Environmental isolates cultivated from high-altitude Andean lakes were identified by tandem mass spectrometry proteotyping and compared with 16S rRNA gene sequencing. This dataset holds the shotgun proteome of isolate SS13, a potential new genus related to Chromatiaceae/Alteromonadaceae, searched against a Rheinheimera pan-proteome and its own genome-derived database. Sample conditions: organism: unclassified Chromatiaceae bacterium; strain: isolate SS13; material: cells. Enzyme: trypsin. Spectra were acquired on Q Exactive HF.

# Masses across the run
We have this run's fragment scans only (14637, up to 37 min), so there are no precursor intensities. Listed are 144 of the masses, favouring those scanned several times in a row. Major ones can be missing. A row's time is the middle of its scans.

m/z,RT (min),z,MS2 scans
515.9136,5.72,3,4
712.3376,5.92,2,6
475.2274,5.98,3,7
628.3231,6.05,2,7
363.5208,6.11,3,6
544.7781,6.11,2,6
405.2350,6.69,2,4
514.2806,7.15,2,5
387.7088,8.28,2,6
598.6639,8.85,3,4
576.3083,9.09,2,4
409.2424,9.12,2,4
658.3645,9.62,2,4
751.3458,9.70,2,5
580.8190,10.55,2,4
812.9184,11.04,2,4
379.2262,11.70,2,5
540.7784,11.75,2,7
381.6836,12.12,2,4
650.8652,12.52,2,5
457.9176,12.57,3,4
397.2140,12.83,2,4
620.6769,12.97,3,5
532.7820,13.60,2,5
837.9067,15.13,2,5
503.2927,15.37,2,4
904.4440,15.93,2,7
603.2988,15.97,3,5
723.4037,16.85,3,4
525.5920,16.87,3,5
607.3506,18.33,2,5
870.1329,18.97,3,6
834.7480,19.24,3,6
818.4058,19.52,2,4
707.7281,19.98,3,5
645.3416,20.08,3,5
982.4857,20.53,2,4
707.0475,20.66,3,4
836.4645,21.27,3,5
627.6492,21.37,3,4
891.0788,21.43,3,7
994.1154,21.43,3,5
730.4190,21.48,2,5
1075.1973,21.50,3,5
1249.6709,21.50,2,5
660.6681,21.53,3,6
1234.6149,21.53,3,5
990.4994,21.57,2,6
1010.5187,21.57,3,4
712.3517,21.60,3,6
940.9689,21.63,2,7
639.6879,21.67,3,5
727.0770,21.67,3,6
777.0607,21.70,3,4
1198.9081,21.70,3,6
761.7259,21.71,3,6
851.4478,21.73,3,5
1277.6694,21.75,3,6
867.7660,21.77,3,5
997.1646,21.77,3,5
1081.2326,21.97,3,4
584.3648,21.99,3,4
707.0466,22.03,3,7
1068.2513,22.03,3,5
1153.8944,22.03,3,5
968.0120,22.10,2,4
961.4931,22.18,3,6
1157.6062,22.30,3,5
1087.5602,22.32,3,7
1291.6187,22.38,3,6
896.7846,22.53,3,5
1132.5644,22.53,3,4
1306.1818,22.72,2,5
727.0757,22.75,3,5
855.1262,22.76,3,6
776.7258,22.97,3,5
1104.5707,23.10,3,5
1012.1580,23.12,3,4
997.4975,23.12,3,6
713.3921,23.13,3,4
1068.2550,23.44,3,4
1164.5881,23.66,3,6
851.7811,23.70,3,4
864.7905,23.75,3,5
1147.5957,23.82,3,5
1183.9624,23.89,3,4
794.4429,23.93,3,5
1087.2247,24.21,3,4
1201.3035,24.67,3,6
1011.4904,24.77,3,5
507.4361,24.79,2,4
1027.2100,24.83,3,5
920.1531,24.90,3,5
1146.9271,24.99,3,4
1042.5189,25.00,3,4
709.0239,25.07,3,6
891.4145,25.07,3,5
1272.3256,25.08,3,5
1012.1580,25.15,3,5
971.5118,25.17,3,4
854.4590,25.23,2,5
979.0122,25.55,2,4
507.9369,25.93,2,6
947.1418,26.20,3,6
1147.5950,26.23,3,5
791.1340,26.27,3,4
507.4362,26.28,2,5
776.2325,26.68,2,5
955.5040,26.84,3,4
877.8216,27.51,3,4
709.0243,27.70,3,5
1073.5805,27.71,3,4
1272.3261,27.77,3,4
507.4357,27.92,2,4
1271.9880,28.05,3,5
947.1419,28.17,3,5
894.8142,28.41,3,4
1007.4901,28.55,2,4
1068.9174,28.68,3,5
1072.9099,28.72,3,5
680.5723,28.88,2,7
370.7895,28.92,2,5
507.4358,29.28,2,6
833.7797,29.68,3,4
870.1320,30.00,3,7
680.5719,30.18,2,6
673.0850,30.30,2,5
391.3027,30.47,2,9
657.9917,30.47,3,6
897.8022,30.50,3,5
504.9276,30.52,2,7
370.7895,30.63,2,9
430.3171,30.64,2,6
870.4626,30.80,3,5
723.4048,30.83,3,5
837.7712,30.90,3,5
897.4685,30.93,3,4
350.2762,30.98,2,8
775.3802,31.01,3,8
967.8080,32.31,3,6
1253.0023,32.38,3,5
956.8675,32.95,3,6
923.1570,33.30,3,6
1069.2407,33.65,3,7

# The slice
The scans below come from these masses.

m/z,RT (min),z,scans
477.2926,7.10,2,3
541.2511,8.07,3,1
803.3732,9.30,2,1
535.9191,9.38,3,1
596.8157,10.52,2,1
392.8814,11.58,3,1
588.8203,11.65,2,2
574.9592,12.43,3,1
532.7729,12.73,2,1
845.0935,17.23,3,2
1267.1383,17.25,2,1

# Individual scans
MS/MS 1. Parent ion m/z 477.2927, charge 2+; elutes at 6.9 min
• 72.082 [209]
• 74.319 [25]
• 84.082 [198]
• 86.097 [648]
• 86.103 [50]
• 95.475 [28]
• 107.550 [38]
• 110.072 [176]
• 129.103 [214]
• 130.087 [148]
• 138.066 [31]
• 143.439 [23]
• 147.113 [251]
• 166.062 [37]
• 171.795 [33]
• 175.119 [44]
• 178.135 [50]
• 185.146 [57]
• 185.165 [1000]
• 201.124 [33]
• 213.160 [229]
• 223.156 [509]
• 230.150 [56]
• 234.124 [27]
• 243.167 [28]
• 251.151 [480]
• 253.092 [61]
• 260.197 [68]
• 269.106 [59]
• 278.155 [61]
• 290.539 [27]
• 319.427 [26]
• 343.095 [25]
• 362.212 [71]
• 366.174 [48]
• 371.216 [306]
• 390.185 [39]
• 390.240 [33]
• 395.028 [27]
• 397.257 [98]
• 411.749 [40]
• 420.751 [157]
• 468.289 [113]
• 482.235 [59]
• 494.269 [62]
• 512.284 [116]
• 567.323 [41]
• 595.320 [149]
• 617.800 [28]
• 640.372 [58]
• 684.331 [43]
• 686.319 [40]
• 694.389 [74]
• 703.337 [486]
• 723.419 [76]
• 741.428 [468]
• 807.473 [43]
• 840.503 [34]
Assigned peaks: y1 +K 147.113, y2 +I 260.197, y3 +H 397.257, y4 +D 512.284, y5 +K 640.372, y6 +T 741.428, y6^2 371.216, y7 +V 840.503, y7^2 420.751, b2 +LV 213.160, b6 694.389, b7 +I 807.473, y1-H2O 129.103, y1-NH3 130.087, y2-NH3 243.167, y4-H2O 494.269, y6-H2O 723.419, y6-H2O^2 362.212, y7-H2O^2 411.749, a2 185.165, precursor-H2O^2 468.289, int. VT 201.124, int. HI-CO 223.156, int. TK 230.150, int. HI 251.151, int. DH 253.092, int. TKDH 482.235, imm. V 72.082, imm. K-NH3 84.082, imm. L/I 86.097, imm. H 110.072
Sequence: LVTKDHIK
Conf.: 95%
Lower-ranked matches: none in contention

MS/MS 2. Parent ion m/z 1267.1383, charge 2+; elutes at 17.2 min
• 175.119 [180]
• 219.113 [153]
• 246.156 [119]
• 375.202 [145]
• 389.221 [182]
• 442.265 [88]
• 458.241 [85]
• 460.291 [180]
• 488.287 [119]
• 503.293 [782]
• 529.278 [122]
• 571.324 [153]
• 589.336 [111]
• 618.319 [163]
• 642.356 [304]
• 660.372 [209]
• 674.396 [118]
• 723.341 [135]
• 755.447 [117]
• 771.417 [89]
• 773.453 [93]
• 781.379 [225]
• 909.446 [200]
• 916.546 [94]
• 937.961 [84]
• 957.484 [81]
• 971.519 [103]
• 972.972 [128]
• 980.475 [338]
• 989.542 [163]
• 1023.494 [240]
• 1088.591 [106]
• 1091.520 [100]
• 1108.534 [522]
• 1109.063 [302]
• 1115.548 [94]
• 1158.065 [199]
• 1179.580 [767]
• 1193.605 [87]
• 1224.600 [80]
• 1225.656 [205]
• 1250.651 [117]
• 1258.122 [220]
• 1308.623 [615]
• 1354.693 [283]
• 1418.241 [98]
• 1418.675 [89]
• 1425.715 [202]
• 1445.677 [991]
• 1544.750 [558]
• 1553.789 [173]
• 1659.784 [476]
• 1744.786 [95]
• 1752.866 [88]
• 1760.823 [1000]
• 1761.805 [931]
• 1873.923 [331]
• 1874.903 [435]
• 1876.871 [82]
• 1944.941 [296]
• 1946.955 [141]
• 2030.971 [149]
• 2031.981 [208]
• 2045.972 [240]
Assigned peaks: y1 +R 175.119, y2 +A 246.156, y5 +SAV 503.293, y6 +D 618.319, y7 +Y 781.379, y8 +Q 909.446, y9 +A 980.475, y10 +Q 1108.534, y11 +A 1179.580, y12 +E 1308.623, y13 +H 1445.677, y13^2 723.341, y14 +V 1544.750, y15 +D 1659.784, y16 +T 1760.823, y17 +I 1873.923, y18 +A 1944.941, y18^2 972.972, y19 +T 2045.972, y19^2 1023.494, y22^2 +VGL 1158.065, y23^2 +A 1193.605, b2 +FA 219.113, b4 +VG 375.202, b5 +L 488.287, b6 +T 589.336, b7 +A 660.372, b8 +I 773.453, b10 +TD 989.542, b11 +V 1088.591, b12 +H 1225.656, b13 +E 1354.693, b14 +A 1425.715, b15 +Q 1553.789, b17 +AQ 1752.866, b19 +YD 2030.971, y10-NH3 1091.520, b6-H2O 571.324, b7-H2O 642.356, b8-H2O 755.447, b10-H2O 971.519, a5 460.291, precursor-H2O^2 1258.122, b19 13C 2031.981
Sequence: FAVGLTAITDVHEAQAQYDSAVAR
Conf.: 99%
Lower-ranked matches: none in contention

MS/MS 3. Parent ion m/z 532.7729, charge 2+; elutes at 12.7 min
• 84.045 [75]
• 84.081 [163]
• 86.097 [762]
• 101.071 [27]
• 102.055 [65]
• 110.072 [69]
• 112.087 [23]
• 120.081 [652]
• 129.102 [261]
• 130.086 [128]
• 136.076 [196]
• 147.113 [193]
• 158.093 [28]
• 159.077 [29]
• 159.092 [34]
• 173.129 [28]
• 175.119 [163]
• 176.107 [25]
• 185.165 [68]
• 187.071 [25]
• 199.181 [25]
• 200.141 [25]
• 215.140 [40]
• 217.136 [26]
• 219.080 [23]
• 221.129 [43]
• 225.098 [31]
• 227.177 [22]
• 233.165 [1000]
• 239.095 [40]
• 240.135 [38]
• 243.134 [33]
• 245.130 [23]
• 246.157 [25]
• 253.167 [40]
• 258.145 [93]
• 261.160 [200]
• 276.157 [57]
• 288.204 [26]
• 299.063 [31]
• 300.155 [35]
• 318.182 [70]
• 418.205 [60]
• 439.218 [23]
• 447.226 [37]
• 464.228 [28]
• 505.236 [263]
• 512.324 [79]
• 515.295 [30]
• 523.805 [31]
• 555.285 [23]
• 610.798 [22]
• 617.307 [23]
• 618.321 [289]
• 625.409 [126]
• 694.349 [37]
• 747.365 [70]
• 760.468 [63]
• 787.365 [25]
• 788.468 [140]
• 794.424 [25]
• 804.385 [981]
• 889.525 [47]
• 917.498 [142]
Assigned peaks: y1 +R 175.119, y4 +GGE 418.205, y5 +S 505.236, y6 +L 618.321, y7 +E 747.365, y8 +G 804.385, b2 +FI 261.160, b3 +G 318.182, b4 +E 447.226, y1-NH3 158.093, y8-NH3 787.365, a2 233.165, int. GE-CO 159.077, int. GE 187.071, int. EL-CO 215.140, int. LSG-H2O 240.135, int. EL 243.134, int. LSG 258.145, int. IGE 300.155, imm. E-H2O 84.045, imm. L/I 86.097, imm. E 102.055, imm. R-NH3 112.087, imm. F 120.081
Sequence: FIGELSGGER
Conf.: 90%
Lower-ranked matches: none in contention

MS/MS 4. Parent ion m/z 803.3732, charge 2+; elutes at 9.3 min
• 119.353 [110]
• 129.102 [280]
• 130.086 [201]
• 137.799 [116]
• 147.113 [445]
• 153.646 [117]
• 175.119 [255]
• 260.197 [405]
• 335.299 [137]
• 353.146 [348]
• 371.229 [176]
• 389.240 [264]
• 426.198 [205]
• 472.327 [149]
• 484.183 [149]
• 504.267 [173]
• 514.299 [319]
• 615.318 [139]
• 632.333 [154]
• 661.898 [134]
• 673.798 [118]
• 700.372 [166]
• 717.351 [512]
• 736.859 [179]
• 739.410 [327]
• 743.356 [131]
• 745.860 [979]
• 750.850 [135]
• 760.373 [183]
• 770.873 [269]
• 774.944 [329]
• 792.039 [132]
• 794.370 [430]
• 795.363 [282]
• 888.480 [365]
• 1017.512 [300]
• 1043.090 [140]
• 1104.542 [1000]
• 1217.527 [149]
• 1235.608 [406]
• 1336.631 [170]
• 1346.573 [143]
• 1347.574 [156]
Assigned peaks: y1 +K 147.113, y2 +L 260.197, y3 +E 389.240, y4 +D 504.267, y5 +Q 632.333, y6 +Q 760.373, y7 +K 888.480, y8 +E 1017.512, y9 +S 1104.542, y10 +M 1235.608, y11 +T 1336.631, y12^2 +P 717.351, y13^2 +G 745.860, b11 1217.527, b12 +E 1346.573, y1-H2O 129.102, y1-NH3 130.086, y3-H2O 371.229, y6-NH3 743.356, y13-H2O^2 736.859, b4-H2O 353.146, b5-H2O 484.183, precursor-H2O^2 794.370, b12 13C 1347.574
Sequence: DGPTMSEKQQDELK
Conf.: 99%
Lower-ranked matches: none in contention

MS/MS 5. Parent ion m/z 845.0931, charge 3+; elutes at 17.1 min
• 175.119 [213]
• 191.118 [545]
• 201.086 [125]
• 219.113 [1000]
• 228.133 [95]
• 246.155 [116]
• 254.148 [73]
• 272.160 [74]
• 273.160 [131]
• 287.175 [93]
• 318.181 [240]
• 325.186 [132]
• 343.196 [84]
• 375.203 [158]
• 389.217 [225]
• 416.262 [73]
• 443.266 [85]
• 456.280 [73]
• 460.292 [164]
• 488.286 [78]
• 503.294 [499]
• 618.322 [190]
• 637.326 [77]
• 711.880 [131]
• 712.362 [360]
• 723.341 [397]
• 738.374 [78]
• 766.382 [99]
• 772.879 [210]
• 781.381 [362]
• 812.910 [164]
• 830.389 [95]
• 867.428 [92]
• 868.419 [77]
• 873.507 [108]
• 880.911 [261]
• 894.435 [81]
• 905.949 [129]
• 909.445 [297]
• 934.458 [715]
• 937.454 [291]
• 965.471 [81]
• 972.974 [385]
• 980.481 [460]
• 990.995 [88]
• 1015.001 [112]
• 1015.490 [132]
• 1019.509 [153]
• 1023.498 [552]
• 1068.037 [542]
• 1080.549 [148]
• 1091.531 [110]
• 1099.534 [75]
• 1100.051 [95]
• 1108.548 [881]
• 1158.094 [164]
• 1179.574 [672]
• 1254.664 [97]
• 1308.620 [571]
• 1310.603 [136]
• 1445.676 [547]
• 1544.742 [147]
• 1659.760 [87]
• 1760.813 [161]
Same neutral mass as scan 2, at another charge and at about the same time. Shared peaks include that scan's y12, y13, y13^2, y14, y15, y16, y18^2 and y19^2.
Assigned peaks: y1 +R 175.119, y2 +A 246.155, y4 +AV 416.262, y5 +S 503.294, y6 +D 618.322, y7 +Y 781.381, y8 +Q 909.445, y9 +A 980.481, y10 +Q 1108.548, y11 +A 1179.574, y12 +E 1308.620, y13 +H 1445.676, y13^2 723.341, y14 +V 1544.742, y14^2 772.879, y15 +D 1659.760, y15^2 830.389, y16 +T 1760.813, y16^2 880.911, y17^2 +I 937.454, y18^2 +A 972.974, y19^2 +T 1023.498, y22^2 +VGL 1158.094, b2 +FA 219.113, b3 +V 318.181, b4 +G 375.203, b5 +L 488.286, b16^2 812.910, y21-H2O^2 1099.534, a2 191.118, a5 460.292, int. EA 201.086, int. AVG 228.133, int. GLT-H2O 254.148, int. GLT 272.160, int. GLTA 343.196
Sequence: FAVGLTAITDVHEAQAQYDSAVAR
Conf.: 99%
Lower-ranked matches: none in contention

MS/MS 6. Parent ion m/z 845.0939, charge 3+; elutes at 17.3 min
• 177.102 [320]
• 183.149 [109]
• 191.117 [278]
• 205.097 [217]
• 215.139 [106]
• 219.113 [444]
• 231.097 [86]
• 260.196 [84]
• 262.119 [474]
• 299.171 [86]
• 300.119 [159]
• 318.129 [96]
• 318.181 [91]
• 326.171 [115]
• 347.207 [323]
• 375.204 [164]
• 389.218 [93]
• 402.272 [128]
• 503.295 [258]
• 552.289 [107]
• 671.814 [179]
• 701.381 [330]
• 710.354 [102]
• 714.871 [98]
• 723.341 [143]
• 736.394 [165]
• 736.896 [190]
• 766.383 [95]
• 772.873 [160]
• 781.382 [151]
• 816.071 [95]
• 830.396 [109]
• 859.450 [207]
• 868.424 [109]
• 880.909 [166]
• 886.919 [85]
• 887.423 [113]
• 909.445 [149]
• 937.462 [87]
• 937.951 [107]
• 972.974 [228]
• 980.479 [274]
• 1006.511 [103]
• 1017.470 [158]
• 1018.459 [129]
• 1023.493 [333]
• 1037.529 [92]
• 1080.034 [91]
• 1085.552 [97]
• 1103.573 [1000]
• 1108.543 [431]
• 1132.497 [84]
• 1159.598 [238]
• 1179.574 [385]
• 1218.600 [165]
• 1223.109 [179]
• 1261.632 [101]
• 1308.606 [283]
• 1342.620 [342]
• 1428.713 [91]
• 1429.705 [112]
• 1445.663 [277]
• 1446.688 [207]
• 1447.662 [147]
The same neutral mass as scan 2, at another charge and at about the same time. The peaks in common include that scan's y9, y10, y11, y12, y13, y13^2, y18^2 and y19^2.
Assigned peaks: y5 503.295, y7 +YD 781.382, y8 +Q 909.445, y9 +A 980.479, y10 +Q 1108.543, y11 +A 1179.574, y12 +E 1308.606, y13 +H 1445.663, y13^2 723.341, y14^2 +V 772.873, y15^2 +D 830.396, y16^2 +T 880.909, y17^2 +I 937.462, y18^2 +A 972.974, y19^2 +T 1023.493, y20^2 +L 1080.034, b2 +FA 219.113, b3 +V 318.181, b4 +G 375.204, b17-NH3^2 868.424, a2 191.117, a4 347.207
Sequence: FAVGLTAITDVHEAQAQYDSAVAR
Conf.: 99%
Lower-ranked matches: none in contention

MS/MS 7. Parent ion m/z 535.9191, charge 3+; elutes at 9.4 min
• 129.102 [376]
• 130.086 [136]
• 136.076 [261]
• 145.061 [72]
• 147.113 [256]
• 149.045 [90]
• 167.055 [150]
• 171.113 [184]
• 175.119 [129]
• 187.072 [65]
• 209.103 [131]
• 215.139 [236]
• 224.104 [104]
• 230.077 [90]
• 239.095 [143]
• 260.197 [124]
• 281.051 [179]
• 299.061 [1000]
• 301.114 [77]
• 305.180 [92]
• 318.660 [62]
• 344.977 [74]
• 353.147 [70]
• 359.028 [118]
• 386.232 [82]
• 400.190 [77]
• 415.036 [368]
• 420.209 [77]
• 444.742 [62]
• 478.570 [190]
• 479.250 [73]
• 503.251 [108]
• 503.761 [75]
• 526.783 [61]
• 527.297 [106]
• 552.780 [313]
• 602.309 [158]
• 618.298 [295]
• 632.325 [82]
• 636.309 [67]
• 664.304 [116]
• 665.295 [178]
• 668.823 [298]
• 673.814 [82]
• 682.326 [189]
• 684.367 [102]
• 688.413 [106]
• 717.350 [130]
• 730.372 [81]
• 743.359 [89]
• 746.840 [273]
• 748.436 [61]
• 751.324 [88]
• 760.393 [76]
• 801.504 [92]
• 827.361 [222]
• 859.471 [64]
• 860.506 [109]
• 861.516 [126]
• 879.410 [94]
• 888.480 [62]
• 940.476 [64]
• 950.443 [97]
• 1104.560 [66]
Same neutral mass as scan 4, in a different charge state and at about the same time. The peaks in common include scan 4's y1, y2, y5, y7, y9 and y12^2.
Assigned peaks: y1 +K 147.113, y2 +L 260.197, y5 +QDE 632.325, y6 +Q 760.393, y7 +K 888.480, y7^2 444.742, y9 +SE 1104.560, y9^2 552.780, y10^2 +M 618.298, y11^2 +T 668.823, y12^2 +P 717.350, y12^3 478.570, y1-H2O 129.102, y1-NH3 130.086, y6-NH3 743.359, b4-H2O 353.147, a2 145.061
Sequence: DGPTMSEKQQDELK
Conf.: 99%
Lower-ranked matches: none in contention

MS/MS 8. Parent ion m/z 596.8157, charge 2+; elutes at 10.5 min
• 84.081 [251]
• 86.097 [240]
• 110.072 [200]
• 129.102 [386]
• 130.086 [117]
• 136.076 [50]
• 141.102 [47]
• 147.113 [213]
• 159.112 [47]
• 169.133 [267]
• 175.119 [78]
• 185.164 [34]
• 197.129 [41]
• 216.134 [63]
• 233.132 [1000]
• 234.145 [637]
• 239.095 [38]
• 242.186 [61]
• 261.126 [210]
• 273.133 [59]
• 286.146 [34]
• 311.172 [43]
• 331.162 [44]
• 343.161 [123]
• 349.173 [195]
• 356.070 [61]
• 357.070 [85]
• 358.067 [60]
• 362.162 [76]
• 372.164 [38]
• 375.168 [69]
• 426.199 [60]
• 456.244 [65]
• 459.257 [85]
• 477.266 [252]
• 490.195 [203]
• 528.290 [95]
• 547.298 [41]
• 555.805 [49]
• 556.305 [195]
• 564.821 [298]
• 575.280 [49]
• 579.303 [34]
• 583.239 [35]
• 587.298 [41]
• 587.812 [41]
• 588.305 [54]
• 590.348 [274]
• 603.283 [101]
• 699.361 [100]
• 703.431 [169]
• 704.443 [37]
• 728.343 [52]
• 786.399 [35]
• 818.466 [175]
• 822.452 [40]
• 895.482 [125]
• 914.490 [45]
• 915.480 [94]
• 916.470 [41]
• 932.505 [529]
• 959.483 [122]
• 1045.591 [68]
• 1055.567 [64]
Assigned peaks: y1 +K 147.113, y2 +S 234.145, y3 +D 349.173, y4 +K 477.266, y5 +I 590.348, y6 +I 703.431, y7 +D 818.466, y8 +N 932.505, y9 +I 1045.591, b2 +M[Oxidation]I 261.126, b3 +N 375.168, b4 +D 490.195, b5 +I 603.283, b8 +IKD 959.483, y1-H2O 129.102, y1-NH3 130.086, y2-H2O 216.134, y3-H2O 331.162, y4-H2O 459.257, y8-H2O 914.490, y8-NH3 915.480, b2-CH4SO 197.129, b3-CH4SO 311.172, b4-CH4SO 426.199, b8-CH4SO 895.482, a2 233.132, precursor-H2O^2 587.812, precursor-NH3^2 588.305, int. IK 242.186, int. IND 343.161, int. INDI 456.244, imm. K-NH3 84.081, imm. L/I 86.097
Sequence: M[Oxidation]INDIIKDSK
Conf.: 75%
Lower-ranked matches: M[Oxidation]INDILKDSK 25%

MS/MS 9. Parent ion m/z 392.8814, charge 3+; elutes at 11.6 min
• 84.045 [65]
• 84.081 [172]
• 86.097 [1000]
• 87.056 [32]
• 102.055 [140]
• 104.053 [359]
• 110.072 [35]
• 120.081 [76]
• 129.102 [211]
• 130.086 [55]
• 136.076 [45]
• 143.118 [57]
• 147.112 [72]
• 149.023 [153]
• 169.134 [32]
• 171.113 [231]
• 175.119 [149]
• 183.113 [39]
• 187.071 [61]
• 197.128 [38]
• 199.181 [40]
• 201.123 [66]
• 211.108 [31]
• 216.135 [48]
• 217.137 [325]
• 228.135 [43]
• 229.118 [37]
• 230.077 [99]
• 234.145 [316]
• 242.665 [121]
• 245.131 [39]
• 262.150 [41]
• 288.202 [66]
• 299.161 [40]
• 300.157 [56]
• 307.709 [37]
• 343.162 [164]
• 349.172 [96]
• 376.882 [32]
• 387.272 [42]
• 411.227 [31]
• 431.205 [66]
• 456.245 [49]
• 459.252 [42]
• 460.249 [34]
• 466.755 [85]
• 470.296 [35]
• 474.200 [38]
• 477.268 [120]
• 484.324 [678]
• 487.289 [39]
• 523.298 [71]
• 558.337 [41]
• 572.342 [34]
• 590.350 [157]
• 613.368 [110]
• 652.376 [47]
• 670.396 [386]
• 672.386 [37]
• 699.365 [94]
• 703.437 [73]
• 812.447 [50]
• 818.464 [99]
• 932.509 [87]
Assigned peaks: y1 +K 147.112, y2 +S 234.145, y3 +D 349.172, y4 +K 477.268, y5 +I 590.350, y6 +I 703.437, y7 +D 818.464, y8 +N 932.509, y8^2 466.755, y9^2 +I 523.298, b2 +MI 245.131, b4 +ND 474.200, y1-H2O 129.102, y1-NH3 130.086, y2-H2O 216.135, y4-H2O 459.252, y5-H2O 572.342, a2 217.137, int. DI-CO 201.123, int. IN 228.135, int. DI 229.118, int. ND 230.077, int. IND 343.162, int. INDI 456.245, int. DIIK 470.296, imm. K-NH3 84.081, imm. L/I 86.097, imm. N 87.056, imm. M 104.053
Sequence: MINDIIKDSK
Conf.: 75%
Lower-ranked matches: MINDILKDSK 25%

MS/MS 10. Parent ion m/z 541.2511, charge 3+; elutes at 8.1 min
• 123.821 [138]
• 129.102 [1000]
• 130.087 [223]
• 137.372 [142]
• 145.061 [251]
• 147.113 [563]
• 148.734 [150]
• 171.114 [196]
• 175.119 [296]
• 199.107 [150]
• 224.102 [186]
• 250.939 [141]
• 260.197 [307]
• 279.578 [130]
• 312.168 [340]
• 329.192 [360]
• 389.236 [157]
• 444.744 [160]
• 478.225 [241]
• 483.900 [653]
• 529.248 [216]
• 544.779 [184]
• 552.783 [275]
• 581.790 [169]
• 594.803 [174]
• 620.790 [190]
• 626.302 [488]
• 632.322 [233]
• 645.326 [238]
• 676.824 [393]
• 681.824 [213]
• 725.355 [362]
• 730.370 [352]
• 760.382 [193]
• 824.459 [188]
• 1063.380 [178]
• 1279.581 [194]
Compared with scan 7, the neutral mass is about 16.00 Da heavier. Shared peaks include that scan's y1, y2, y5, y6, y7^2 and y9^2. Shifted by that mass, divided by the ion's charge: that scan's y10^2 to 626.302, y11^2 to 676.824, y12^2 to 725.355, y12^3 to 483.900.
Assigned peaks: y1 +K 147.113, y2 +L 260.197, y3 +E 389.236, y5 +QD 632.322, y6 +Q 760.382, y7^2 +K 444.744, y9^2 +SE 552.783, y10^2 +M[Oxidation] 626.302, y11^2 +T 676.824, y12^2 +P 725.355, y12^3 483.900, y1-H2O 129.102, y1-NH3 130.087, a2 145.061
Sequence: DGPTM[Oxidation]SEKQQDELK
Conf.: 99%
Lower-ranked matches: none in contention

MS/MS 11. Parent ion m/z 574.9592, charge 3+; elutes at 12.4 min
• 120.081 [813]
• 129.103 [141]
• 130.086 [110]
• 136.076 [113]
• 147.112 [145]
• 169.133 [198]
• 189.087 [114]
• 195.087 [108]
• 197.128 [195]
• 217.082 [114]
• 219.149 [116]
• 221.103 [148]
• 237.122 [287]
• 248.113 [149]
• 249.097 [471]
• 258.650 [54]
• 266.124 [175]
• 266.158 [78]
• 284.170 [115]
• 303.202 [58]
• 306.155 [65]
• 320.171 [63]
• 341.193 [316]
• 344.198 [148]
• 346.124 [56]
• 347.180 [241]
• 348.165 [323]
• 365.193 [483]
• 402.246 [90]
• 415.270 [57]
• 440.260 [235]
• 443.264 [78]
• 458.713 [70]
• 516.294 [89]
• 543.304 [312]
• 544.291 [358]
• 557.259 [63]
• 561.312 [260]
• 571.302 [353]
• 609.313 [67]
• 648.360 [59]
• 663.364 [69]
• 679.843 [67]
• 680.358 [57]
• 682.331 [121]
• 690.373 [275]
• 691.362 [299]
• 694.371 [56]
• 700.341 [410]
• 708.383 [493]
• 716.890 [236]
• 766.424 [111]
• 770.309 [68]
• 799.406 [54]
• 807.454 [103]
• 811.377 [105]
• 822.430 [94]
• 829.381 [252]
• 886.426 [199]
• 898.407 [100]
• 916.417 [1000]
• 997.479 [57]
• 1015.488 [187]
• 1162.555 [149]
Assigned peaks: y1 +K 147.112, y2 +H 284.170, y3 +G 341.193, y4 +V 440.260, y5 +M 571.302, y6 +E 700.341, y7 +E 829.381, y8 +S 916.417, y8^2 458.713, y9 +V 1015.488, y10 +F 1162.555, y12^2 +PV 679.843, b2 +QH 266.124, b3 +V 365.193, b5 +PV 561.312, b6 +F 708.383, b7 +V 807.454, y1-H2O 129.103, y1-NH3 130.086, y6-H2O 682.331, y7-H2O 811.377, y8-H2O 898.407, y9-H2O 997.479, b2-H2O 248.113, b2-NH3 249.097, b3-H2O 347.180, b3-NH3 348.165, b5-H2O 543.304, b5-NH3 544.291, b6-H2O 690.373, b6-NH3 691.362, int. VP-CO 169.133, int. SE-CO 189.087, int. GH 195.087, int. VP 197.128, int. SE 217.082, int. PVF 344.198, int. SEE 346.124, int. VPVF 443.264, imm. F 120.081
Sequence: QHVPVFVSEEMVGHK
Conf.: 98%
Lower-ranked matches: none in contention

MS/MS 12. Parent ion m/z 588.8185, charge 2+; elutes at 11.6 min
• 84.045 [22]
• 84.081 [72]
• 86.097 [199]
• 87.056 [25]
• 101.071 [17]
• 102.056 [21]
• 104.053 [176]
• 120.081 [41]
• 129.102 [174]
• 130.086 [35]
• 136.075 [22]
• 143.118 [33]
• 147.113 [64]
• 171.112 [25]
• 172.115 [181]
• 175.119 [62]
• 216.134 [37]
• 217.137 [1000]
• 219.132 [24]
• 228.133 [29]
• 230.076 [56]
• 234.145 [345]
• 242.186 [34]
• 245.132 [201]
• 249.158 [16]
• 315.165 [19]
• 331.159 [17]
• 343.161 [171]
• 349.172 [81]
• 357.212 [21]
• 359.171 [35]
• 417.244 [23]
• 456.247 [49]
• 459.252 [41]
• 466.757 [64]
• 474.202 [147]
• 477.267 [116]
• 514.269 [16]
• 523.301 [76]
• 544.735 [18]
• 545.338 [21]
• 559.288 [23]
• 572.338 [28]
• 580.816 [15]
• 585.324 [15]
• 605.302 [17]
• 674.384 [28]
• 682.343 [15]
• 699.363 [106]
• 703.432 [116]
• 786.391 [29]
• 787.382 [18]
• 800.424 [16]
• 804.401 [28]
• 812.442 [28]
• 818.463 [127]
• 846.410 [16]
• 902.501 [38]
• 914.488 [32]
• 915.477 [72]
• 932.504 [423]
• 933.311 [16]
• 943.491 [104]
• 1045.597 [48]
Assigned peaks: y1 +K 147.113, y2 +S 234.145, y3 +D 349.172, y4 +K 477.267, y6 +II 703.432, y7 +D 818.463, y8 +N 932.504, y8^2 466.757, y9 +I 1045.597, y9^2 523.301, b2 +MI 245.132, b3 +N 359.171, b4 +D 474.202, b8 943.491, y1-H2O 129.102, y1-NH3 130.086, y2-H2O 216.134, y3-H2O 331.159, y4-H2O 459.252, y5-H2O 572.338, y8-H2O 914.488, y8-NH3 915.477, a2 217.137, int. IN 228.133, int. ND 230.076, int. IK 242.186, int. IND 343.161, int. IKD 357.212, int. INDI 456.247, imm. K-NH3 84.081, imm. L/I 86.097, imm. N 87.056, imm. M 104.053
Sequence: MINDIIKDSK
Conf.: 75%
Lower-ranked matches: MINDILKDSK 25%

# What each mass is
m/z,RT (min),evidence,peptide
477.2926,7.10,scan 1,LVTKDHIK
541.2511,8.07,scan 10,DGPTM[Oxidation]SEKQQDELK
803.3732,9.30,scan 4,DGPTMSEKQQDELK
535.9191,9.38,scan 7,DGPTMSEKQQDELK
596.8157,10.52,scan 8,M[Oxidation]INDIIKDSK (I or L uncertain)
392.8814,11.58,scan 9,MINDIIKDSK (I or L uncertain)
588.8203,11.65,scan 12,MINDIIKDSK (I or L uncertain)
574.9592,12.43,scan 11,QHVPVFVSEEMVGHK
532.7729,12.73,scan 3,FIGELSGGER
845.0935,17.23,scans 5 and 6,FAVGLTAITDVHEAQAQYDSAVAR
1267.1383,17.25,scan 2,FAVGLTAITDVHEAQAQYDSAVAR